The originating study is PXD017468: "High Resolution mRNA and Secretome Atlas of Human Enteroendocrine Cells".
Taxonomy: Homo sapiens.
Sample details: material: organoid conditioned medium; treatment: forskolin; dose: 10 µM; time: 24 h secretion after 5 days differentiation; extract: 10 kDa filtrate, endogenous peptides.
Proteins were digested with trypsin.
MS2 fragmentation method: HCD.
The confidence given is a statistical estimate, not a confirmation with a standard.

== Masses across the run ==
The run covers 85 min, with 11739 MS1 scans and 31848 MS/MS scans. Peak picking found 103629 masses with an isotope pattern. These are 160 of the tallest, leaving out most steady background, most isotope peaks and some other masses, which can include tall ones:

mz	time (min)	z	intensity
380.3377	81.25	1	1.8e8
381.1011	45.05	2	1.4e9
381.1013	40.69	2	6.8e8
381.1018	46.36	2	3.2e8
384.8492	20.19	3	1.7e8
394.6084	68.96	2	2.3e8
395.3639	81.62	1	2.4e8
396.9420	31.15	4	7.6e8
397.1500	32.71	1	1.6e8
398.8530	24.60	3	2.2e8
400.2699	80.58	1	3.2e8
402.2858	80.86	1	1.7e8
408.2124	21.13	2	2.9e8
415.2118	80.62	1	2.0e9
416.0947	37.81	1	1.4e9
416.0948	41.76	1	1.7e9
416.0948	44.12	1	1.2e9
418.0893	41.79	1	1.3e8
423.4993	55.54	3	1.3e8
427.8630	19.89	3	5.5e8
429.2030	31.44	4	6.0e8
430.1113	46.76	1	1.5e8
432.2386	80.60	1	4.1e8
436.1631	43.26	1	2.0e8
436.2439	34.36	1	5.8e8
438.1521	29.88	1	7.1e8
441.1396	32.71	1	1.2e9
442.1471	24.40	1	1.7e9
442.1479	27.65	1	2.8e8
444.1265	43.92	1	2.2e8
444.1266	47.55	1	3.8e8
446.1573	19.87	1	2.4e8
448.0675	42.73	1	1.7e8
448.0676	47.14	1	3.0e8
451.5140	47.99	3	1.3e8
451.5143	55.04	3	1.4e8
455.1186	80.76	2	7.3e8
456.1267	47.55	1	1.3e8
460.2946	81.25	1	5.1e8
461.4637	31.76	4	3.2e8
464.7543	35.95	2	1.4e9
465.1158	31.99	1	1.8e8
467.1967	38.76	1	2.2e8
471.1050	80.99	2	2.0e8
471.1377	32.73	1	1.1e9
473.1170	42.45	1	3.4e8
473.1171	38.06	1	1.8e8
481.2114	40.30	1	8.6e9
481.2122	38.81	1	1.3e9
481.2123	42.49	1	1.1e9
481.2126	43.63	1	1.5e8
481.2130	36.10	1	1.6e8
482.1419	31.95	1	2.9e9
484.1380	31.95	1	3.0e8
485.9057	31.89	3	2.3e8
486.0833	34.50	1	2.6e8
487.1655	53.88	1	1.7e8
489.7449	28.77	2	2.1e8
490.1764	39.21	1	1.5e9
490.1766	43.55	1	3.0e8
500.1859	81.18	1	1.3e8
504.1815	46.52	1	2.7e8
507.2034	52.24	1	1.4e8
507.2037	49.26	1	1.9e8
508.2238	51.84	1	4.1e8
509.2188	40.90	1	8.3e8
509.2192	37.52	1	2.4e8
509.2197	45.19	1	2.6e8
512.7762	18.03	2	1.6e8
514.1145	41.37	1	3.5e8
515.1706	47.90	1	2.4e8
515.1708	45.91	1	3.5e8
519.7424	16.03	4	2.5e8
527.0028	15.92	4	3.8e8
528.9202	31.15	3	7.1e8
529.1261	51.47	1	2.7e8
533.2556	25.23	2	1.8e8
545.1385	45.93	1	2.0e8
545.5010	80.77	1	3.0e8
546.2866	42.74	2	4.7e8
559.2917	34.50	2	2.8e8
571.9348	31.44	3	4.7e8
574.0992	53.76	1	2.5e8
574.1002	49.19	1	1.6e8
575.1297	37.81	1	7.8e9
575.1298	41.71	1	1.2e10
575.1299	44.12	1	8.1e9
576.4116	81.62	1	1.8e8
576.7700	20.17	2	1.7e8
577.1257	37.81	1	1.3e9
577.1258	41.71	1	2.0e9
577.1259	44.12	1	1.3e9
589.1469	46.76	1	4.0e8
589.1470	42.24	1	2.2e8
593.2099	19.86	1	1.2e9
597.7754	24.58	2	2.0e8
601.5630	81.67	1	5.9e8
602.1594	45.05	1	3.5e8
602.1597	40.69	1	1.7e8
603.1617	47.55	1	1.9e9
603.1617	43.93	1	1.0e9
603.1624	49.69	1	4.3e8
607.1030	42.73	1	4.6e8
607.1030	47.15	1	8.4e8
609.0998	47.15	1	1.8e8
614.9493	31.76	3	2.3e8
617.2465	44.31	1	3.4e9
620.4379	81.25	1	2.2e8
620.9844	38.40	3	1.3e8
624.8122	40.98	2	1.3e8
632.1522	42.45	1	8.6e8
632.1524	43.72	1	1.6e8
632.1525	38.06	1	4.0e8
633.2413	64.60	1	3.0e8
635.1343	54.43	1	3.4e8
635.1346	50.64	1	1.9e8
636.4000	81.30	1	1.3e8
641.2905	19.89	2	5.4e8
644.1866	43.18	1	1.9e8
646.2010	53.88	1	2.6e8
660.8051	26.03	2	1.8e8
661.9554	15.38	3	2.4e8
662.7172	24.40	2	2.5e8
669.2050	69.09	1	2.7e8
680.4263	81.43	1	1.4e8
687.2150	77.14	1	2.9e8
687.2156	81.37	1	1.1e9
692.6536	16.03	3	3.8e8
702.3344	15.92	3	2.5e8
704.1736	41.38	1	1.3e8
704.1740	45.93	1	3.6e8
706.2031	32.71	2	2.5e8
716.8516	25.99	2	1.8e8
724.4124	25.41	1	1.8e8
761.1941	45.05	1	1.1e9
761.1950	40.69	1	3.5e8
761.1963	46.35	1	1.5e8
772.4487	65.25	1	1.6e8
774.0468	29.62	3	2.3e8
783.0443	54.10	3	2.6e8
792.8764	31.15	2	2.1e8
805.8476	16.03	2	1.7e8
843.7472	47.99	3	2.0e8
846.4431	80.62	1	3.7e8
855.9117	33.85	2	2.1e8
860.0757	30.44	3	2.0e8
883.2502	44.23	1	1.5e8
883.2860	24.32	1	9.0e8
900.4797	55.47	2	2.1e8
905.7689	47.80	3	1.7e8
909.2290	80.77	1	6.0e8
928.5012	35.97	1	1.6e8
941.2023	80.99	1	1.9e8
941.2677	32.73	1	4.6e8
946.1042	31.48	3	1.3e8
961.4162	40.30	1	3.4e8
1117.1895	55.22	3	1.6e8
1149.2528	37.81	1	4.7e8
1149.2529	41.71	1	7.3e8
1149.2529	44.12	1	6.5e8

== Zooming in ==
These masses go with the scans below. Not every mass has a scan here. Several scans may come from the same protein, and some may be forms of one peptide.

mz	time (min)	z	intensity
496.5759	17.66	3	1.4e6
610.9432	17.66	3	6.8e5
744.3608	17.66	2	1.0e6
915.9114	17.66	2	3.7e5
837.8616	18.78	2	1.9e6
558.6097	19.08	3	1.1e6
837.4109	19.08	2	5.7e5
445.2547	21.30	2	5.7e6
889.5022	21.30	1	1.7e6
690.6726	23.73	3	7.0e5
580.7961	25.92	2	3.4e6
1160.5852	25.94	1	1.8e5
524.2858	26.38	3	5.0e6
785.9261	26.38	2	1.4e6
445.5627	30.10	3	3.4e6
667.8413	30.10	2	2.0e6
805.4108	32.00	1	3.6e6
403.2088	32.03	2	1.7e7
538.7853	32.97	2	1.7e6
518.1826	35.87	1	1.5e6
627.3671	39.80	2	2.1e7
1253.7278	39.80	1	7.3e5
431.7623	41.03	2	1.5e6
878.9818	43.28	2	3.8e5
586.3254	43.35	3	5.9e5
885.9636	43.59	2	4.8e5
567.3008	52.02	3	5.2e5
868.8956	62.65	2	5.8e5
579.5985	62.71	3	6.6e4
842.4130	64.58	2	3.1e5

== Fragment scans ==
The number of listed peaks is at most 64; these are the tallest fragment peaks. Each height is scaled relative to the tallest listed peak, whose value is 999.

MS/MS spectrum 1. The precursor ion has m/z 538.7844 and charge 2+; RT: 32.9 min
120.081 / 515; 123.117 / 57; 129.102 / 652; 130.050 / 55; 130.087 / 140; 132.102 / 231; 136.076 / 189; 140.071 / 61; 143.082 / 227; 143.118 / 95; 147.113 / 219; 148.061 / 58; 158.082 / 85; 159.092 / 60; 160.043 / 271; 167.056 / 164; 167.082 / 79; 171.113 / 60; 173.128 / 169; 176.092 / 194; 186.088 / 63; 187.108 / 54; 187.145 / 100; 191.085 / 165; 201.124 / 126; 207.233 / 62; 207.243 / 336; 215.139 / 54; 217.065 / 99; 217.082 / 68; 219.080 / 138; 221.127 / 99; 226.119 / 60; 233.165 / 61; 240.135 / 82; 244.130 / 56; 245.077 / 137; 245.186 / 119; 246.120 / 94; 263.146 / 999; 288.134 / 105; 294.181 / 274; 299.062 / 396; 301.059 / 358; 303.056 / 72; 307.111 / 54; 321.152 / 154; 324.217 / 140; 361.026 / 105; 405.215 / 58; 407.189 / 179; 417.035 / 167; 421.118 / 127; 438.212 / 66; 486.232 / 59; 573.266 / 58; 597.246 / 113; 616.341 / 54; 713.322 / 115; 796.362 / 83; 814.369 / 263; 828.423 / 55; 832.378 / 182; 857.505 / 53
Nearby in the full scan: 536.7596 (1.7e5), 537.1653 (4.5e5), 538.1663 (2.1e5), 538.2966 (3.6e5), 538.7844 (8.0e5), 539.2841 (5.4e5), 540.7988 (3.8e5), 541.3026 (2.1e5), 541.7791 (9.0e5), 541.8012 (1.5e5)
Putative peptide: KDGNASGTTLL - fairly high, 90%
Peak annotations: y1 132.102, y2 245.186, b2 244.130, b5 486.232, b6 573.266, b9 832.378, b2-H2O 226.119, b8-H2O 713.322, b9-H2O 814.369

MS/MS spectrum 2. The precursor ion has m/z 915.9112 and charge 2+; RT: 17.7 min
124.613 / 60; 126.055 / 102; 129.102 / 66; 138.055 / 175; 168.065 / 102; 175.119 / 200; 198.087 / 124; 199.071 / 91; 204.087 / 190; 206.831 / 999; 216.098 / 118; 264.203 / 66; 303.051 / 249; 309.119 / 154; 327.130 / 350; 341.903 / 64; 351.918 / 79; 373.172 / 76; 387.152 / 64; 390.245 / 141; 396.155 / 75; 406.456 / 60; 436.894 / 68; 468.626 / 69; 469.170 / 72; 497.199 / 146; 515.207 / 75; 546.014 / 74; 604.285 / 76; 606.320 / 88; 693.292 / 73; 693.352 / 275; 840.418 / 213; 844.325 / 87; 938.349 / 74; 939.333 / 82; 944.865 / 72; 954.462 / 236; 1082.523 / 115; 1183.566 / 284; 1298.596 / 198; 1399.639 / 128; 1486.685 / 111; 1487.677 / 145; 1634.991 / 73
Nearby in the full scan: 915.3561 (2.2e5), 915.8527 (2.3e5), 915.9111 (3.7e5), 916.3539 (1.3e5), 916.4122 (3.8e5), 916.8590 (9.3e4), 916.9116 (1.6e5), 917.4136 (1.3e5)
Putative peptide: ESQSTDTQNFSSESKR - high, 99%
Peak annotations: y1 175.119, y3 390.245, y5 606.320, y6 693.352, y7 840.418, y8 954.462, y9 1082.523, y10 1183.566, y11 1298.596, y12 1399.639, y13 1486.685, b2-H2O 199.071, b3-H2O 327.130, b5-H2O 515.207, y13 M+1 1487.677

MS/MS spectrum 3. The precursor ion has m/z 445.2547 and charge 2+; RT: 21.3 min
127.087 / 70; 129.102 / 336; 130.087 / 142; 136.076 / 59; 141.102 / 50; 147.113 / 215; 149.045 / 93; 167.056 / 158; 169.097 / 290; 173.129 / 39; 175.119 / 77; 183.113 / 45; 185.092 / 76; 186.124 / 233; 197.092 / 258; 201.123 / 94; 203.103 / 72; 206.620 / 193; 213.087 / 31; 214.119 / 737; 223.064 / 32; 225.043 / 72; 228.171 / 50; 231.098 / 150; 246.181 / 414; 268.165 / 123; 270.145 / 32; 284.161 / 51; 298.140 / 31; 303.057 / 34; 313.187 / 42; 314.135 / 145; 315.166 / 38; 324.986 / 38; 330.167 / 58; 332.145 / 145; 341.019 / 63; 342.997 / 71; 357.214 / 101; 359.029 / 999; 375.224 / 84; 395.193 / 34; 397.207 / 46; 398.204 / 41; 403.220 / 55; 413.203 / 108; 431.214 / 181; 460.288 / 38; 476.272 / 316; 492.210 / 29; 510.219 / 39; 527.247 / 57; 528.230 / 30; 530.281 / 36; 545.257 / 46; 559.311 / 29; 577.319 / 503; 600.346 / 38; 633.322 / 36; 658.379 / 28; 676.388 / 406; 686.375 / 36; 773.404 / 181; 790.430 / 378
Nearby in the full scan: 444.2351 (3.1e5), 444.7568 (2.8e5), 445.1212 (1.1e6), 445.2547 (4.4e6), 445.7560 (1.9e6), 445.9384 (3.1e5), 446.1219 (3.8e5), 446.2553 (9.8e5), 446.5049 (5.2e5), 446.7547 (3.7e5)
Putative peptide: VNVTTEVK - high, 99%
Peak annotations: y1 147.113, y2 246.181, y3 375.224, y4 476.272, y5 577.319, y6 676.388, y7 790.430, b2 214.119, b3 313.187, y1-H2O 129.102, y1-NH3 130.087, y2-H2O 228.171, y3-H2O 357.214, y5-H2O 559.311, y6-H2O 658.379, y7-NH3 773.404, b2-NH3 197.092, b4-NH3 397.207, a2 186.124, VT-CO internal 173.129, VT-H2O internal 183.113, TT-H2O internal 185.092, VT internal 201.123, TT internal 203.103, TE-H2O internal 213.087, TE internal 231.098, TTE-H2O internal 314.135, NVT internal 315.166, TEV internal 330.167, TTE internal 332.145, VTTE internal 431.214

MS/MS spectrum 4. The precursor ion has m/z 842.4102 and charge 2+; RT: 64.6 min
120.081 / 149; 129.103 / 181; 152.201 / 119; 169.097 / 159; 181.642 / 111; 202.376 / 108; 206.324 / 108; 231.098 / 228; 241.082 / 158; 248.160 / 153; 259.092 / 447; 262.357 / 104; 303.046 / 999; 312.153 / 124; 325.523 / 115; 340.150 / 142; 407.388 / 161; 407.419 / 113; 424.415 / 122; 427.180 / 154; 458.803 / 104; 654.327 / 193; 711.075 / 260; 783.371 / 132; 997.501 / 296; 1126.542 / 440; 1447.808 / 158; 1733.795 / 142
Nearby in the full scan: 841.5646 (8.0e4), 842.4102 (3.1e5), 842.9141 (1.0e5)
Putative peptide: EEVSIETIEAGFMTK - fairly high, 90%
Peak annotations: y2 248.160, y6 654.327, y7 783.371, y9 997.501, y10 1126.542, b2 259.092, y1-H2O 129.103, b2-H2O 241.082, b3-H2O 340.150, b4-H2O 427.180, a2 231.098, immonium F 120.081

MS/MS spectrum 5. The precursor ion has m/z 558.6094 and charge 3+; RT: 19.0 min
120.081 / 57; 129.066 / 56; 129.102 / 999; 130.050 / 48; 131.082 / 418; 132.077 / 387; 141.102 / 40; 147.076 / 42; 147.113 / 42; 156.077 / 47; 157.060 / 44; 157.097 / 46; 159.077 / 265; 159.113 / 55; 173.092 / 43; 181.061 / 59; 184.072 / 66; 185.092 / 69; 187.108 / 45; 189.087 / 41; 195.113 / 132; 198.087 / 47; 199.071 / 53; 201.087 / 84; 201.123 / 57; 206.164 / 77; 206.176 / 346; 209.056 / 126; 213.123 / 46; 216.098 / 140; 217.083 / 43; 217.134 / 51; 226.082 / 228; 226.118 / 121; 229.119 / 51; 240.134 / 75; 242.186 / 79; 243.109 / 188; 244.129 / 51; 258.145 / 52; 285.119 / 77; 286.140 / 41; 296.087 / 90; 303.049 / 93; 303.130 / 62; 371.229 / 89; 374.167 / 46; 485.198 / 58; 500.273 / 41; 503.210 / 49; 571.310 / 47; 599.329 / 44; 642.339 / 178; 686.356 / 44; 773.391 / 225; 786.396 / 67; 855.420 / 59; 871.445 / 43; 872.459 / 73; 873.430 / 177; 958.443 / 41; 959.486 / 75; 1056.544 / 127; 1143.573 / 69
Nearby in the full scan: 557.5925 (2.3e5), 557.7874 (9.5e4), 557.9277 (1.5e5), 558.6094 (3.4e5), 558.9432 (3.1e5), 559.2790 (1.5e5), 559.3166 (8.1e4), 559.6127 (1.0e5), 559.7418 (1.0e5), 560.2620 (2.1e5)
Putative peptide: SAGSVESPSVSSTHRVS - high, 99%
Peak annotations: y5 599.329, y6 686.356, y7 773.391, y8 872.459, y9 959.486, y10 1056.544, y11 1143.573, b2 159.077, b3 216.098, b4 303.130, y2-H2O 187.108, b3-H2O 198.087, b4-H2O 285.119, a2 131.082, GSV-H2O internal 226.118, GSV internal 244.129

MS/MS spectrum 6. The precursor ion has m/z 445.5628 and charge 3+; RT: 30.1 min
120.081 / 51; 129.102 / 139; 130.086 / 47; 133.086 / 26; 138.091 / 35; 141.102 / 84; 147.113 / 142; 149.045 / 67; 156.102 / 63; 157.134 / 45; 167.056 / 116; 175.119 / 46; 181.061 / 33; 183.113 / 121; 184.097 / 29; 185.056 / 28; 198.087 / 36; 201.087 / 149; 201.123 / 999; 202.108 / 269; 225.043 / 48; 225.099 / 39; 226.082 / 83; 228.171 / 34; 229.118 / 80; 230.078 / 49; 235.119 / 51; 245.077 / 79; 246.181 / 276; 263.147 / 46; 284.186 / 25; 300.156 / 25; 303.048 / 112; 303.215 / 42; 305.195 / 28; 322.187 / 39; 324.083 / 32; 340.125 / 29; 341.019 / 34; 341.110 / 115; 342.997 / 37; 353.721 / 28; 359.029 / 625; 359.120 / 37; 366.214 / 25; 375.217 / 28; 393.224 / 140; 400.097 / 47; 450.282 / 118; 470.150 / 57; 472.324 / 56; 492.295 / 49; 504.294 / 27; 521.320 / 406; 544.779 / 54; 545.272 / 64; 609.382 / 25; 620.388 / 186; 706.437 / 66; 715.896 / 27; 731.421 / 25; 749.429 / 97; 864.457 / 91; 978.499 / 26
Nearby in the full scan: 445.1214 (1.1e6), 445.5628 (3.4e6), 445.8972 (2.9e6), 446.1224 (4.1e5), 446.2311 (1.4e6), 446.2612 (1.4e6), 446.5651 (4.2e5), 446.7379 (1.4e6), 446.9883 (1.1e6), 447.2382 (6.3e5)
Putative peptide: DLQNDEVAFRK - high, 99%
Peak annotations: y1 147.113, y2 303.215, y3 450.282, y4 521.320, y5 620.388, y6 749.429, y6(2+) 375.217, y7 864.457, y8 978.499, b2 229.118, y1-H2O 129.102, y1-NH3 130.086, y4-NH3 504.294, y6-H2O 731.421, y6-H2O(2+) 366.214, y9-H2O(2+) 544.779, y9-NH3(2+) 545.272, a2 201.123, ND internal 230.078, DE internal 245.077, EVA internal 300.156, NDE-H2O internal 341.110, NDE internal 359.120, immonium F 120.081

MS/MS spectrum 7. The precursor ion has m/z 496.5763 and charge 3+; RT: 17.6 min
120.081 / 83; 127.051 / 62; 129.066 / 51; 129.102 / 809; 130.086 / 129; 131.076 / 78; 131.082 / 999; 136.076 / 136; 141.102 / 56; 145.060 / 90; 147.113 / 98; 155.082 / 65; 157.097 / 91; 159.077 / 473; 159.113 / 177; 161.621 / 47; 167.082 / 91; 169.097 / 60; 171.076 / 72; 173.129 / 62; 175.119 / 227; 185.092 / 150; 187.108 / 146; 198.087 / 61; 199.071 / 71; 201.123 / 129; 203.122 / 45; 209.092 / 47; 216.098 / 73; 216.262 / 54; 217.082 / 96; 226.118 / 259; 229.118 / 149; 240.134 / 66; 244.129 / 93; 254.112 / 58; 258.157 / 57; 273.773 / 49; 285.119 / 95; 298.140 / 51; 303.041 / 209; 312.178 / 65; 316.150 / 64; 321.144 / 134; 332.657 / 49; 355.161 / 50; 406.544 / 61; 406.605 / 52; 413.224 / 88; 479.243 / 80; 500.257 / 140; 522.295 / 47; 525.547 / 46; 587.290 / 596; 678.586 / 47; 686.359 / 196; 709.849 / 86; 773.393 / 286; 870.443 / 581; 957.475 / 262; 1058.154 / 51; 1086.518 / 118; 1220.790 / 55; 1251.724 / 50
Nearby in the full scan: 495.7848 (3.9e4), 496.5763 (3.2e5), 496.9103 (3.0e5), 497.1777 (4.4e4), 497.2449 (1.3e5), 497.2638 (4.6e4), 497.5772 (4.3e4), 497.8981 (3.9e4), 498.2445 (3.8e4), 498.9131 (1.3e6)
Against scan 5, the neutral mass is about 186.10 Da lighter. The peaks in common include scan 5's b2 and b3. Moved by the same mass: scan 5's y5 to 413.224 (y3 here), y6 to 500.257 (y4 here), y7 to 587.290 (y5 here), y8 to 686.359 (y6 here), y9 to 773.393 (y7 here).
Putative peptide: SAGSVESPSVSSTHR - high, 99%
Peak annotations: y1 175.119, y2 312.178, y3 413.224, y4 500.257, y5 587.290, y6 686.359, y7 773.393, y8 870.443, y9 957.475, y9(2+) 479.243, y10 1086.518, b2 159.077, b3 216.098, b3-H2O 198.087, b4-H2O 285.119, a2 131.082, GS-H2O internal 127.051, AG internal 129.066, GS internal 145.060, SP-CO internal 157.097, SV-CO internal 159.113, SP-H2O internal 167.082, SV-H2O internal 169.097, SP internal 185.092, SV internal 187.108, ES-H2O internal 199.071, VE-CO internal 201.123, ES internal 217.082, GSV-H2O internal 226.118, VE internal 229.118, GSV internal 244.129, SVE-H2O internal 298.140, SVE internal 316.150

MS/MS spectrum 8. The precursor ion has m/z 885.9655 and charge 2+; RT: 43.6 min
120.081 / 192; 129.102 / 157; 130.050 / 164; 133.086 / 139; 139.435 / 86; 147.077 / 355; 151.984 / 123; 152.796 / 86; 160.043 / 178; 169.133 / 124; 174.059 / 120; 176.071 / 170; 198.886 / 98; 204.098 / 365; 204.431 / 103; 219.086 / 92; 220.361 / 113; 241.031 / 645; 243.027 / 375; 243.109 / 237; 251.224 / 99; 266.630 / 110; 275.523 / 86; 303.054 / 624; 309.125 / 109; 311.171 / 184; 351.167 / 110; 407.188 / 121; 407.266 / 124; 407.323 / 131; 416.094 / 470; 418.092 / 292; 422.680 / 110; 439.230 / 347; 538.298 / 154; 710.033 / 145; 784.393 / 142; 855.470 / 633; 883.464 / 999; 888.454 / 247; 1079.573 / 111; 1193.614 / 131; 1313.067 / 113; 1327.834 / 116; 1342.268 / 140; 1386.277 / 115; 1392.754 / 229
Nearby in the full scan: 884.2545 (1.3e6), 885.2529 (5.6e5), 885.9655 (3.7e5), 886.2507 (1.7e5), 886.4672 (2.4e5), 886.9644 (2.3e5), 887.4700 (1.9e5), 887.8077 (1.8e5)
Putative peptide: ERLEQQVPVNQVFGQ - high, 99%
Peak annotations: y1 147.077, y2 204.098, y3 351.167, y8 888.454, b6 784.393, b7 883.464, b9 1079.573, b10 1193.614, y1-NH3 130.050, a7 855.470, PVN internal 311.171, PVNQ internal 439.230, PVNQV internal 538.298, immonium F 120.081

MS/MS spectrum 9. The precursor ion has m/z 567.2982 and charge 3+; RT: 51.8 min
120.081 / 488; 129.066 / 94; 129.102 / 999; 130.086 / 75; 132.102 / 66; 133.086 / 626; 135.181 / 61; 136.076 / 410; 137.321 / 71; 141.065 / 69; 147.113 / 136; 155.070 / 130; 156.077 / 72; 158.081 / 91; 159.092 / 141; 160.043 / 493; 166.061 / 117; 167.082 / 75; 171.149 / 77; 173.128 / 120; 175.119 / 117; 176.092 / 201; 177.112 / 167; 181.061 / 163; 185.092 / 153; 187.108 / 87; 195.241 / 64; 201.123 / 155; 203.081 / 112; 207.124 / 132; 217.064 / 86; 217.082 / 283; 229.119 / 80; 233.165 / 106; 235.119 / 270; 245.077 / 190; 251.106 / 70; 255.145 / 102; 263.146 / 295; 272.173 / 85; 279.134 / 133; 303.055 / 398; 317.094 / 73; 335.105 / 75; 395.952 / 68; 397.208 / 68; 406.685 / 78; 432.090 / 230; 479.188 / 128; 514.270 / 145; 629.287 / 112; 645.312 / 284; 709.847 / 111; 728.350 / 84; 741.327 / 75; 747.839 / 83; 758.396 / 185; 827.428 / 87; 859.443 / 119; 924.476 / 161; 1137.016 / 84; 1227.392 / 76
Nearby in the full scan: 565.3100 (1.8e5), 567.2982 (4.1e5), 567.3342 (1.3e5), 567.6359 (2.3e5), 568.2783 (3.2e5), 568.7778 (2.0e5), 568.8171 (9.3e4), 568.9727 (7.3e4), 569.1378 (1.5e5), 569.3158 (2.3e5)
Putative peptide: DEVERVITIMQNPR - high, 99%
Peak annotations: y1 175.119, y2 272.173, y4 514.270, y5 645.312, y6 758.396, y7 859.443, b2 245.077, b5 629.287, b6 728.350, y2-NH3 255.145, b8-H2O 924.476, a2 217.082

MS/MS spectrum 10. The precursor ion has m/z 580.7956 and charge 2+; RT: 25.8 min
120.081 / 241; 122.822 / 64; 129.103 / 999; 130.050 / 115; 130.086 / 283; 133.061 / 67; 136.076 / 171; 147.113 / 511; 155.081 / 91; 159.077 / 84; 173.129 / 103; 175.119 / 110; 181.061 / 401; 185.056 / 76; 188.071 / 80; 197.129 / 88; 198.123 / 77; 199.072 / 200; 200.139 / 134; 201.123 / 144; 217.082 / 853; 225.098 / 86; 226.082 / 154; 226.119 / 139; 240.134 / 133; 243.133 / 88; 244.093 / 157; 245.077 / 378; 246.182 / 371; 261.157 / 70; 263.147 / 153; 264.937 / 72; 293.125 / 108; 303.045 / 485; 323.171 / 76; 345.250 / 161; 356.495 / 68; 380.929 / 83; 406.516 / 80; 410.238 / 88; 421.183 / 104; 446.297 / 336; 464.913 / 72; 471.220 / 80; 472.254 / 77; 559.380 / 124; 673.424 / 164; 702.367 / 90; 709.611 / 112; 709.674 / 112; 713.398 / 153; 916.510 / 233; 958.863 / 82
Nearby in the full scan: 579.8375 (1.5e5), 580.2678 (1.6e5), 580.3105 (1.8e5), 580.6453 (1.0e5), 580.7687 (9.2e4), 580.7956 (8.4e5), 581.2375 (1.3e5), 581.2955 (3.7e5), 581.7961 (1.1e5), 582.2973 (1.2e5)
Putative peptide: DENENITVVK - high, 99%
Peak annotations: y1 147.113, y2 246.182, y3 345.250, y4 446.297, y5 559.380, y6 673.424, y8 916.510, b2 245.077, y1-H2O 129.103, y1-NH3 130.086, a2 217.082, NENI internal 471.220

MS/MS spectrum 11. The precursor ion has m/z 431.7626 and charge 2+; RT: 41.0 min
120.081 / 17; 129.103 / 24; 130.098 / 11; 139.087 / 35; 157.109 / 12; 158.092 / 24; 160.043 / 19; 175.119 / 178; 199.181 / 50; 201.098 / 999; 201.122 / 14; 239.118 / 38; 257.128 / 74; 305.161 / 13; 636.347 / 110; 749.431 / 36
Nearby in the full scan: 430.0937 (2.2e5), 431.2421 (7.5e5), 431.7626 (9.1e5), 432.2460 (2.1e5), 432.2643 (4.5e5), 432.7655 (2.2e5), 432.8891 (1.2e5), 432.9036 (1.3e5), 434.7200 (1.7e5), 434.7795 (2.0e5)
Putative peptide: ILGGTVFR - fairly high, 85% or anything else - very low, 15%
Peak annotations: y1 175.119, y6 636.347, y7 749.431, y1-H2O 157.109, y1-NH3 158.092, y2-NH3 305.161, a2 199.181, immonium F 120.081

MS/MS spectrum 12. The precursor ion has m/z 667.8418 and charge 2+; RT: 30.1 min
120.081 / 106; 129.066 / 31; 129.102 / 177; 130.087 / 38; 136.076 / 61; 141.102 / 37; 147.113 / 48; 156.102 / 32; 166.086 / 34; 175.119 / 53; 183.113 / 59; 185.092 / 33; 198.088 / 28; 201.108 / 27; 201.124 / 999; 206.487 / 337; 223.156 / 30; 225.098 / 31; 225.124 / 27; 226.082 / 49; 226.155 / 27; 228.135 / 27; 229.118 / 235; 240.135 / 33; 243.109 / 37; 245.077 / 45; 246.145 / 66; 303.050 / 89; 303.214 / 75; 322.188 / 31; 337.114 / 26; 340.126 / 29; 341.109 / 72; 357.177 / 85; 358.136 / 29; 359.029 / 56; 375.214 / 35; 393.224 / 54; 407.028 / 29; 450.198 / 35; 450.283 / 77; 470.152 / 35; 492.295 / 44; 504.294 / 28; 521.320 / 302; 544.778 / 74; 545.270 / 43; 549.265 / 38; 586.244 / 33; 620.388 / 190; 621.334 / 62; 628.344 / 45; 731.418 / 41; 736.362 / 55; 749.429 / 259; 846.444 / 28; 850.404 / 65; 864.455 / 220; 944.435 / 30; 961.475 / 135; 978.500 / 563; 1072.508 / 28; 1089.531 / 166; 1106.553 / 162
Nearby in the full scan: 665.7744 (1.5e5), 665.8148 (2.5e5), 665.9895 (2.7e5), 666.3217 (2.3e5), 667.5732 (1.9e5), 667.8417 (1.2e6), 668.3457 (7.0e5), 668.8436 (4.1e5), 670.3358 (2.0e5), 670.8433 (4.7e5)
The same neutral mass as scan 6, in a different charge state and at about the same time. Recurring here: scan 6's y1, y2, y3, y4, y5, y6, y7 and y8.
Putative peptide: DLQNDEVAFRK - high, 99%
Peak annotations: y1 147.113, y2 303.214, y3 450.283, y4 521.320, y5 620.388, y6 749.429, y7 864.455, y8 978.500, y9 1106.553, b2 229.118, b3 357.177, b5 586.244, y1-H2O 129.102, y1-NH3 130.087, y4-NH3 504.294, y6-H2O 731.418, y7-H2O 846.444, y8-NH3 961.475, y9-NH3 1089.531, y9-H2O(2+) 544.778, y9-NH3(2+) 545.270, a2 201.124, QN internal 243.109, DE internal 245.077, QND internal 358.136, AFR internal 375.214, immonium F 120.081

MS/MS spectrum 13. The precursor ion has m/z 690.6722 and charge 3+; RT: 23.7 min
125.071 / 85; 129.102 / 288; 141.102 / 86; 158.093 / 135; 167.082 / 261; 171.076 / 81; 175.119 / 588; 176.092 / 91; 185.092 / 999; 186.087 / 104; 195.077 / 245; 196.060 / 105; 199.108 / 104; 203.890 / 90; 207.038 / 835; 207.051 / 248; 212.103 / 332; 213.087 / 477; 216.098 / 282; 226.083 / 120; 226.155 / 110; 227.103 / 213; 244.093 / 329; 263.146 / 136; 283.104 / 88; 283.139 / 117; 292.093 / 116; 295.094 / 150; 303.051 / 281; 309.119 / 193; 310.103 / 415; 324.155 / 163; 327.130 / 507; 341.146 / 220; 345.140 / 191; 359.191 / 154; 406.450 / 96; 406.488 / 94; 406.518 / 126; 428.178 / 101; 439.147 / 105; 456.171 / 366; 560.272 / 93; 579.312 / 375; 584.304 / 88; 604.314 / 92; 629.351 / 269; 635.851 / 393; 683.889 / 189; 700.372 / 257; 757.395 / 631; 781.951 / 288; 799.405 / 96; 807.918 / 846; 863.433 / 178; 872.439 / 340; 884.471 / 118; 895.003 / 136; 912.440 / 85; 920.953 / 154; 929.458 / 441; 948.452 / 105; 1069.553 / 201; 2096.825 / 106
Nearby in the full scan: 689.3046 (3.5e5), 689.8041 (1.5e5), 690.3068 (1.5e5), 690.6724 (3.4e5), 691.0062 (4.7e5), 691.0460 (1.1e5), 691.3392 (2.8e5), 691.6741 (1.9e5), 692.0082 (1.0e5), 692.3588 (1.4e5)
Putative peptide: DPNETNEIANANSRQQIR - fairly high, 90%
Peak annotations: y1 175.119, y10(2+) 579.312, y11(2+) 635.851, y12(2+) 700.372, y13(2+) 757.395, y14(2+) 807.918, y15(2+) 872.439, y16(2+) 929.458, b2 213.087, b3 327.130, b4 456.171, b17(2+) 948.452, y1-NH3 158.093, y7-NH3 884.471, y9-NH3 1069.553, y14-NH3(2+) 799.405, y15-H2O(2+) 863.433, y16-NH3(2+) 920.953, b2-H2O 195.077, b3-H2O 309.119, b3-NH3 310.103, b4-NH3 439.147, a2 185.092, a4 428.178, AN internal 186.087, PN internal 212.103, TN internal 216.098, NE-H2O internal 226.083, NE internal 244.093, PNE internal 341.146, NET internal 345.140

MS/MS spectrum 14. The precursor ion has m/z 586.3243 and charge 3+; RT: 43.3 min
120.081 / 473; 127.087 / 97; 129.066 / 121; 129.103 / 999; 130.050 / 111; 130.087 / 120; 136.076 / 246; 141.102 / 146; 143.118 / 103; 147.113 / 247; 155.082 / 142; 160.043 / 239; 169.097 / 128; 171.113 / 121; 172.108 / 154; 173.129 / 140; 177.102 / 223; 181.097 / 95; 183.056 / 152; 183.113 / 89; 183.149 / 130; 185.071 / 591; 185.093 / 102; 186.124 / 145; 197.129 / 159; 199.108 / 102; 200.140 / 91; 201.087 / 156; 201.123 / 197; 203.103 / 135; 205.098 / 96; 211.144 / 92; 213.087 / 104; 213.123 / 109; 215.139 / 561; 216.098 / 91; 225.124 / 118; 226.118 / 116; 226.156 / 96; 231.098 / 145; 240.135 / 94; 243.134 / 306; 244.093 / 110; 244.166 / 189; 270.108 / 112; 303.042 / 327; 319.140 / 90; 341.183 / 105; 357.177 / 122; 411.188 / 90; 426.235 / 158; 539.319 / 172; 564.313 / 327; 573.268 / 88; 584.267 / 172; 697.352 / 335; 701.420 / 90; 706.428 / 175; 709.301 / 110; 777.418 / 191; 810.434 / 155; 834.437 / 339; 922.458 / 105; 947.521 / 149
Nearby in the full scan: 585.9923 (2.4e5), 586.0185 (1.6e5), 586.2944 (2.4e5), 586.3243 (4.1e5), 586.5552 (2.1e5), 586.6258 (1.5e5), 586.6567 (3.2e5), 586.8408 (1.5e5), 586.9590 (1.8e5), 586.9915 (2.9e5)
Putative peptide: DPKDQLLLGPTYATPK - high, 99%
Peak annotations: y1 147.113, y2 244.166, y7 777.418, y8 834.437, y9 947.521, b2 213.087, b3 341.183, b5 584.267, b6 697.352, b7 810.434, y1-H2O 129.103, y1-NH3 130.087, y2-H2O 226.156, a2 185.093, DQL internal 357.177, immonium Y 136.076

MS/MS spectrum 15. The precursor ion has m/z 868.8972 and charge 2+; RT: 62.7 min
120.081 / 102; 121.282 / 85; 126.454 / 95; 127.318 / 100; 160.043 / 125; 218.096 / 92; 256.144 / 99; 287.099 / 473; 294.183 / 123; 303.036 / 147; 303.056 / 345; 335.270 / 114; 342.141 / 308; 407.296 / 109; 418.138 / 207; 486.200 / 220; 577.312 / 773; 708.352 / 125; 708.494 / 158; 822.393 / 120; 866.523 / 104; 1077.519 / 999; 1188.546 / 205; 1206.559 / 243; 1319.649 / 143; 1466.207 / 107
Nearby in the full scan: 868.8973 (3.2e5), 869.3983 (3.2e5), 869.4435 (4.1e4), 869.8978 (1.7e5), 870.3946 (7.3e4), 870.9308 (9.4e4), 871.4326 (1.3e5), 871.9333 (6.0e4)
Putative peptide: GDNMLEPSANMPWFK - high, 99%
Peak annotations: y2 294.183, y4 577.312, y5 708.352, y6 822.393, y9 1077.519, y10 1206.559, y11 1319.649, b3 287.099, b4 418.138, y10-H2O 1188.546, immonium F 120.081

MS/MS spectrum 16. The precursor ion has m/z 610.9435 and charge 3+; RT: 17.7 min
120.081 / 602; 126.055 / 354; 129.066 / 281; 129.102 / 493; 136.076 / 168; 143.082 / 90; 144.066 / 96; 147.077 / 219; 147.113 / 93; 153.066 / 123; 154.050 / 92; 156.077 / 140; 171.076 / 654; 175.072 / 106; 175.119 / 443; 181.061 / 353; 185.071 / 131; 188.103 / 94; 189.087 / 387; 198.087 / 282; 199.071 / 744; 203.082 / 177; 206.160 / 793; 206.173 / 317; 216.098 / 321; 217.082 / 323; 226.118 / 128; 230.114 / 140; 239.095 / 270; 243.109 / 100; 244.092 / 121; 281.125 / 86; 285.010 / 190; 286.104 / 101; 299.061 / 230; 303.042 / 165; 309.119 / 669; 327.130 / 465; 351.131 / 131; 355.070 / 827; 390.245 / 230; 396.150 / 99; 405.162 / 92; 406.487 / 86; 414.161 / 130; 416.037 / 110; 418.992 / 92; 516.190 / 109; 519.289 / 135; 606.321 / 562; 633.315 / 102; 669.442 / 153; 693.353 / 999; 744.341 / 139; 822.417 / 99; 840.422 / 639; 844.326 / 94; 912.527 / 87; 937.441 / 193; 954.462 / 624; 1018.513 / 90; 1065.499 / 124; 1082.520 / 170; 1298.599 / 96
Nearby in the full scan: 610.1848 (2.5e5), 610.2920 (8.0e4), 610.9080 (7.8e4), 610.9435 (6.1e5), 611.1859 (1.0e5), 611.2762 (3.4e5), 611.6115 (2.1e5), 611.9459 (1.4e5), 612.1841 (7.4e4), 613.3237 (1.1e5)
The same neutral mass as scan 2, in a different charge state and at about the same time. Shared peaks include scan 2's y1, y3, y5, y6, y7, y8, y9 and y11.
Putative peptide: ESQSTDTQNFSSESKR - high, 99%
Peak annotations: y1 175.119, y3 390.245, y4 519.289, y5 606.321, y6 693.353, y7 840.422, y8 954.462, y9 1082.520, y11 1298.599, b2 217.082, y7-H2O 822.417, y8-NH3 937.441, y9-NH3 1065.499, b2-H2O 199.071, b3-H2O 327.130, b4-H2O 414.161, b5-NH3 516.190, a2 189.087, SS-CO internal 147.077, SS internal 175.072, SQ-CO internal 188.103, SQ-H2O internal 198.087, SQ internal 216.098, TQ internal 230.114, QN internal 243.109, STDT internal 405.162, immonium F 120.081

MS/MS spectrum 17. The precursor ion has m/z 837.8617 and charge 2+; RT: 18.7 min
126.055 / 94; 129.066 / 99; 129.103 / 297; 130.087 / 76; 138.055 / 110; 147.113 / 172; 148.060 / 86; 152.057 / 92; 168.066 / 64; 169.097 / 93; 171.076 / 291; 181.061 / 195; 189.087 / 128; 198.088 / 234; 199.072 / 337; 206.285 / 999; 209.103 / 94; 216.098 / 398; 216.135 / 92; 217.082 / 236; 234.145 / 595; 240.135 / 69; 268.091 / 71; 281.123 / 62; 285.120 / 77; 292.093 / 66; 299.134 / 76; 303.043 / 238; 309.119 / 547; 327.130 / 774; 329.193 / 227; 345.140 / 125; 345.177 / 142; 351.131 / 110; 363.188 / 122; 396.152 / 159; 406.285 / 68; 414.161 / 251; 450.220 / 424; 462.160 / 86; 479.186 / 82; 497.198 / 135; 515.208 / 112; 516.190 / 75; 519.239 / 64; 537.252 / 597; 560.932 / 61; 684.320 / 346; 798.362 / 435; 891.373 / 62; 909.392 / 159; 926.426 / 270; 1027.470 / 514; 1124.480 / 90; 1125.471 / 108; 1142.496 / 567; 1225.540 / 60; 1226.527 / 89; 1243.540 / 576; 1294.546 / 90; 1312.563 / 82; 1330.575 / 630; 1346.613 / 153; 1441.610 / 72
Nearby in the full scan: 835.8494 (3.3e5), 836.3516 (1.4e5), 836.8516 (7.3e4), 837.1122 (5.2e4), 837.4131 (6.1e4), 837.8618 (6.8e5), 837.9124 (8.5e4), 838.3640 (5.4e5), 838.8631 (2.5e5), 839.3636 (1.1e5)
Relative to scan 2, this peptide measures about 156.10 Da lighter. Shifted by that mass: that scan's y3 to 234.145 (y2 here), y5 to 450.220 (y4 here), y6 to 537.252 (y5 here), y7 to 684.320 (y6 here), y8 to 798.362 (y7 here).
Putative peptide: ESQSTDTQNFSSESK - high, 99%
Peak annotations: y1 147.113, y2 234.145, y3 363.188, y4 450.220, y5 537.252, y6 684.320, y7 798.362, y8 926.426, y9 1027.470, y10 1142.496, y11 1243.540, y12 1330.575, b2 217.082, b3 345.140, y1-H2O 129.103, y1-NH3 130.087, y2-H2O 216.135, y3-H2O 345.177, y5-H2O 519.239, y8-NH3 909.392, y10-H2O 1124.480, y10-NH3 1125.471, y11-H2O 1225.540, y11-NH3 1226.527, y12-H2O 1312.563, y13-NH3 1441.610, b2-H2O 199.072, b3-H2O 327.130, b4-H2O 414.161, b5-H2O 515.208, b5-NH3 516.190, a2 189.087, SQ-H2O internal 198.088, SQ internal 216.098

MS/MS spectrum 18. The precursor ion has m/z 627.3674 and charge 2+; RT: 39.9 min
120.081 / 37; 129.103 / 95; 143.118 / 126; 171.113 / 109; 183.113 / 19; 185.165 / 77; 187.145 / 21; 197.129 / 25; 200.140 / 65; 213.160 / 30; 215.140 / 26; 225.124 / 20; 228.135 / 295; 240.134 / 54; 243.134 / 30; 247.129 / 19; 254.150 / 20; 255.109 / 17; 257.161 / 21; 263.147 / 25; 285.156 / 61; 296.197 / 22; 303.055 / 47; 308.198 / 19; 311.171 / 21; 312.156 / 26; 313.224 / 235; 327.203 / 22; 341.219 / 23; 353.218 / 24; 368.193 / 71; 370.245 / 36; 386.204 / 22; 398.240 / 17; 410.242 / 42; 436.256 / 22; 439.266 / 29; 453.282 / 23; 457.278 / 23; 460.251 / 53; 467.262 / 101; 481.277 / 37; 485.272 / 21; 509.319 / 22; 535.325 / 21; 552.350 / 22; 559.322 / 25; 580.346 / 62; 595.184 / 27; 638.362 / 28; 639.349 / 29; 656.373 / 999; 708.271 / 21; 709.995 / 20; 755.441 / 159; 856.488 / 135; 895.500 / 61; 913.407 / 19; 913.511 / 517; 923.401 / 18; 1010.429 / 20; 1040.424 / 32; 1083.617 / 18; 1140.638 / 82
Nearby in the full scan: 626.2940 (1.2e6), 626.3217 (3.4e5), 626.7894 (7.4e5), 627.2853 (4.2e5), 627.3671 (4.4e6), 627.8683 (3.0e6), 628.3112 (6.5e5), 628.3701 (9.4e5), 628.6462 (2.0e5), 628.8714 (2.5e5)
Putative peptide: IGGIGTVPVGRVE - high, 99%
Peak annotations: y2 247.129, y4 460.251, y5 559.322, y6 656.373, y7 755.441, y8 856.488, y9 913.511, y11 1083.617, y12 1140.638, b2 171.113, b3 228.135, b4 341.219, b5 398.240, y3-NH3 386.204, y6-H2O 638.362, y6-NH3 639.349, y9-H2O 895.500, b6-H2O 481.277, b7-H2O 580.346, a2 143.118, a3 200.140, a4 313.224, a5 370.245, VP internal 197.129, PVG internal 254.150, GGIG internal 285.156, VPV internal 296.197, VPVG internal 353.218, PVGRV internal 509.319

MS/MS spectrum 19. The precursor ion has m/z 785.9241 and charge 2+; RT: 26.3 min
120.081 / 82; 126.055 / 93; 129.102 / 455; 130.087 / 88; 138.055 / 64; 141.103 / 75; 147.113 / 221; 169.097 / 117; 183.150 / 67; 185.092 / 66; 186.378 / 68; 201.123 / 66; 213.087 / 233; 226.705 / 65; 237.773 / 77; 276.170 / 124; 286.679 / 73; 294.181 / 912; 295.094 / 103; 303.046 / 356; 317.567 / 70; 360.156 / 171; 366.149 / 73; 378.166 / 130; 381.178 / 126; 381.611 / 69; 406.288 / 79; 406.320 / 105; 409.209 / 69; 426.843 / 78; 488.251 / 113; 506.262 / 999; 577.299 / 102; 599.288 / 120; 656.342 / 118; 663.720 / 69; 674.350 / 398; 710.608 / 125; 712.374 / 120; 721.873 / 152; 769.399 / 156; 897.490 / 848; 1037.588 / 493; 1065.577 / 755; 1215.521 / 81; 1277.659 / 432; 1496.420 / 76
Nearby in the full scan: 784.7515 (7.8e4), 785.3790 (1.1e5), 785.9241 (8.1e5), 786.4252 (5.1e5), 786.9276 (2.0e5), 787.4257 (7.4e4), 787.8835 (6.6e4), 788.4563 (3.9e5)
Putative peptide: (ac)-ASGNARIGKPAPDFK - high, 99%
Peak annotations: y1 147.113, y2 294.181, y3 409.209, y4 506.262, y5 577.299, y6 674.350, b6 599.288, b7 712.374, b8 769.399, b9 897.490, b11 1065.577, b13 1277.659, y1-H2O 129.102, y1-NH3 130.087, y2-H2O 276.170, y4-H2O 488.251, y6-H2O 656.342, a11 1037.588, PA-CO internal 141.103, PA internal 169.097, PD-CO internal 185.092, PD internal 213.087, PDF internal 360.156, PAPD internal 381.178, immonium F 120.081

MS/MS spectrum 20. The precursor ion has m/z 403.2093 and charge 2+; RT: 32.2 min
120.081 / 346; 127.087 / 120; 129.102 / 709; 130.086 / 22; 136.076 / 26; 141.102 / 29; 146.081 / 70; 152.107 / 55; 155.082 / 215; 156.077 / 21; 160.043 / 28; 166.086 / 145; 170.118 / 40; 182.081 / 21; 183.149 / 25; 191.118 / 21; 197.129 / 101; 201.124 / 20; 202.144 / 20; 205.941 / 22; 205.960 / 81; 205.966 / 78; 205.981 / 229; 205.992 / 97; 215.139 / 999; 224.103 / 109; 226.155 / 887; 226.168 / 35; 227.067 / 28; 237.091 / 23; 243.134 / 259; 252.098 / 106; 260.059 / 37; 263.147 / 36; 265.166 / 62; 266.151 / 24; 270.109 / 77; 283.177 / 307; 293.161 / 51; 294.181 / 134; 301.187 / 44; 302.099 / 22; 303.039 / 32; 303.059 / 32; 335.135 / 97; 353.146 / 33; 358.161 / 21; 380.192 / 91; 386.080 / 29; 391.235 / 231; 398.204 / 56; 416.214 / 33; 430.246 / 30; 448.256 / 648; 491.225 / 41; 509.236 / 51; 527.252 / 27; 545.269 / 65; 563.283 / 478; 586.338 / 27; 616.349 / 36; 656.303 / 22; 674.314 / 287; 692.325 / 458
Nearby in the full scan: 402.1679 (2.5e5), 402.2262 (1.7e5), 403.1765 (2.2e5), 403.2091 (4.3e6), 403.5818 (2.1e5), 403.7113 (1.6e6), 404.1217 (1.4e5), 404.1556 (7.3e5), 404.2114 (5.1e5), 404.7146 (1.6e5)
Putative peptide: LEDGPKF - high, 99%
Peak annotations: y1 166.086, y2 294.181, y3 391.235, y4 448.256, y5 563.283, y6 692.325, b2 243.134, b3 358.161, y4-H2O 430.246, y5-H2O 545.269, y6-H2O 674.314, a2 215.139, GP-CO internal 127.087, GP internal 155.082, PK internal 226.155, DGP internal 270.109, GPK internal 283.177, EDG internal 302.099, DGPK internal 398.204, immonium F 120.081

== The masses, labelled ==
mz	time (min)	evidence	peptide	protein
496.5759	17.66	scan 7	SAGSVESPSVSSTHR	IGFBP3
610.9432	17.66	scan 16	ESQSTDTQNFSSESKR	IGFBP3
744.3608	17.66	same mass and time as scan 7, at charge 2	SAGSVESPSVSSTHR	IGFBP3
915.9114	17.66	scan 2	ESQSTDTQNFSSESKR	IGFBP3
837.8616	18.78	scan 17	ESQSTDTQNFSSESK	IGFBP3
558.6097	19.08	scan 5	SAGSVESPSVSSTHRVS	IGFBP3
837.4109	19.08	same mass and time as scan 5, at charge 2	SAGSVESPSVSSTHRVS	IGFBP3
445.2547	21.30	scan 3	VNVTTEVK	EEF1A1 (or a close relative)
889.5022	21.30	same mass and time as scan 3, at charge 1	VNVTTEVK	EEF1A1 (or a close relative)
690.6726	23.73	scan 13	DPNETNEIANANSRQQIR	RPL19
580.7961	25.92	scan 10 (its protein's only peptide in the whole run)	DENENITVVK	CHCHD3 (rests on one peptide)
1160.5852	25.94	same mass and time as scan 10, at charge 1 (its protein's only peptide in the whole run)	DENENITVVK	CHCHD3 (rests on one peptide)
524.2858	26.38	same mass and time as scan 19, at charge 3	(ac)-ASGNARIGKPAPDFK	PRDX2
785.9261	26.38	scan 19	(ac)-ASGNARIGKPAPDFK	PRDX2
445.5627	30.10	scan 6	DLQNDEVAFRK	RPS3A
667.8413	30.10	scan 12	DLQNDEVAFRK	RPS3A
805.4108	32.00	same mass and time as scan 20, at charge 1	LEDGPKF	EEF1A1 (or a close relative)
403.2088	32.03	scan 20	LEDGPKF	EEF1A1 (or a close relative)
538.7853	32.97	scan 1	KDGNASGTTLL	EEF1A1 (or a close relative)
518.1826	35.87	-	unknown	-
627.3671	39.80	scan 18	IGGIGTVPVGRVE	EEF1A1 (or a close relative)
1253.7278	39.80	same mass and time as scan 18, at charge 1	IGGIGTVPVGRVE	EEF1A1 (or a close relative)
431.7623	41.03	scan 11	ILGGTVFR	IDH1 (or a close relative)
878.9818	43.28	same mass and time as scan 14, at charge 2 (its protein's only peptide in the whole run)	DPKDQLLLGPTYATPK	HADHB (rests on one peptide)
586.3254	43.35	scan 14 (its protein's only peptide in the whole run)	DPKDQLLLGPTYATPK	HADHB (rests on one peptide)
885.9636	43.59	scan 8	ERLEQQVPVNQVFGQ	RPL3
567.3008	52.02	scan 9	DEVERVITIMQNPR	RPS18
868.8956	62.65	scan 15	GDNMLEPSANMPWFK	EEF1A1 (or a close relative)
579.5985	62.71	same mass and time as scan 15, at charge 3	GDNMLEPSANMPWFK	EEF1A1 (or a close relative)
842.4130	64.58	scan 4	EEVSIETIEAGFMTK	IDH1

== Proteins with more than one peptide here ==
- Scans 1, 3, 15, 18 and 20: 5 peptides of Elongation factor 1-alpha 1 (EEF1A1, P68104). These scans cover residues 198-212, 219-229, 256-268, 283-290 and 387-393 of its 462 residues. Each could also come from a close relative.
- Scans 2, 5, 7, 16 and 17: 4 peptides of Insulin-like growth factor-binding protein 3 (IGFBP3, P17936). These scans cover residues 145-161 and 191-206 of its 291 residues.
- Scans 4 and 11: 2 peptides of Isocitrate dehydrogenase [NADP] cytoplasmic (IDH1, O75874). These scans cover residues 102-109 and 360-374 of its 414 residues. 1 of the peptides could also come from a close relative.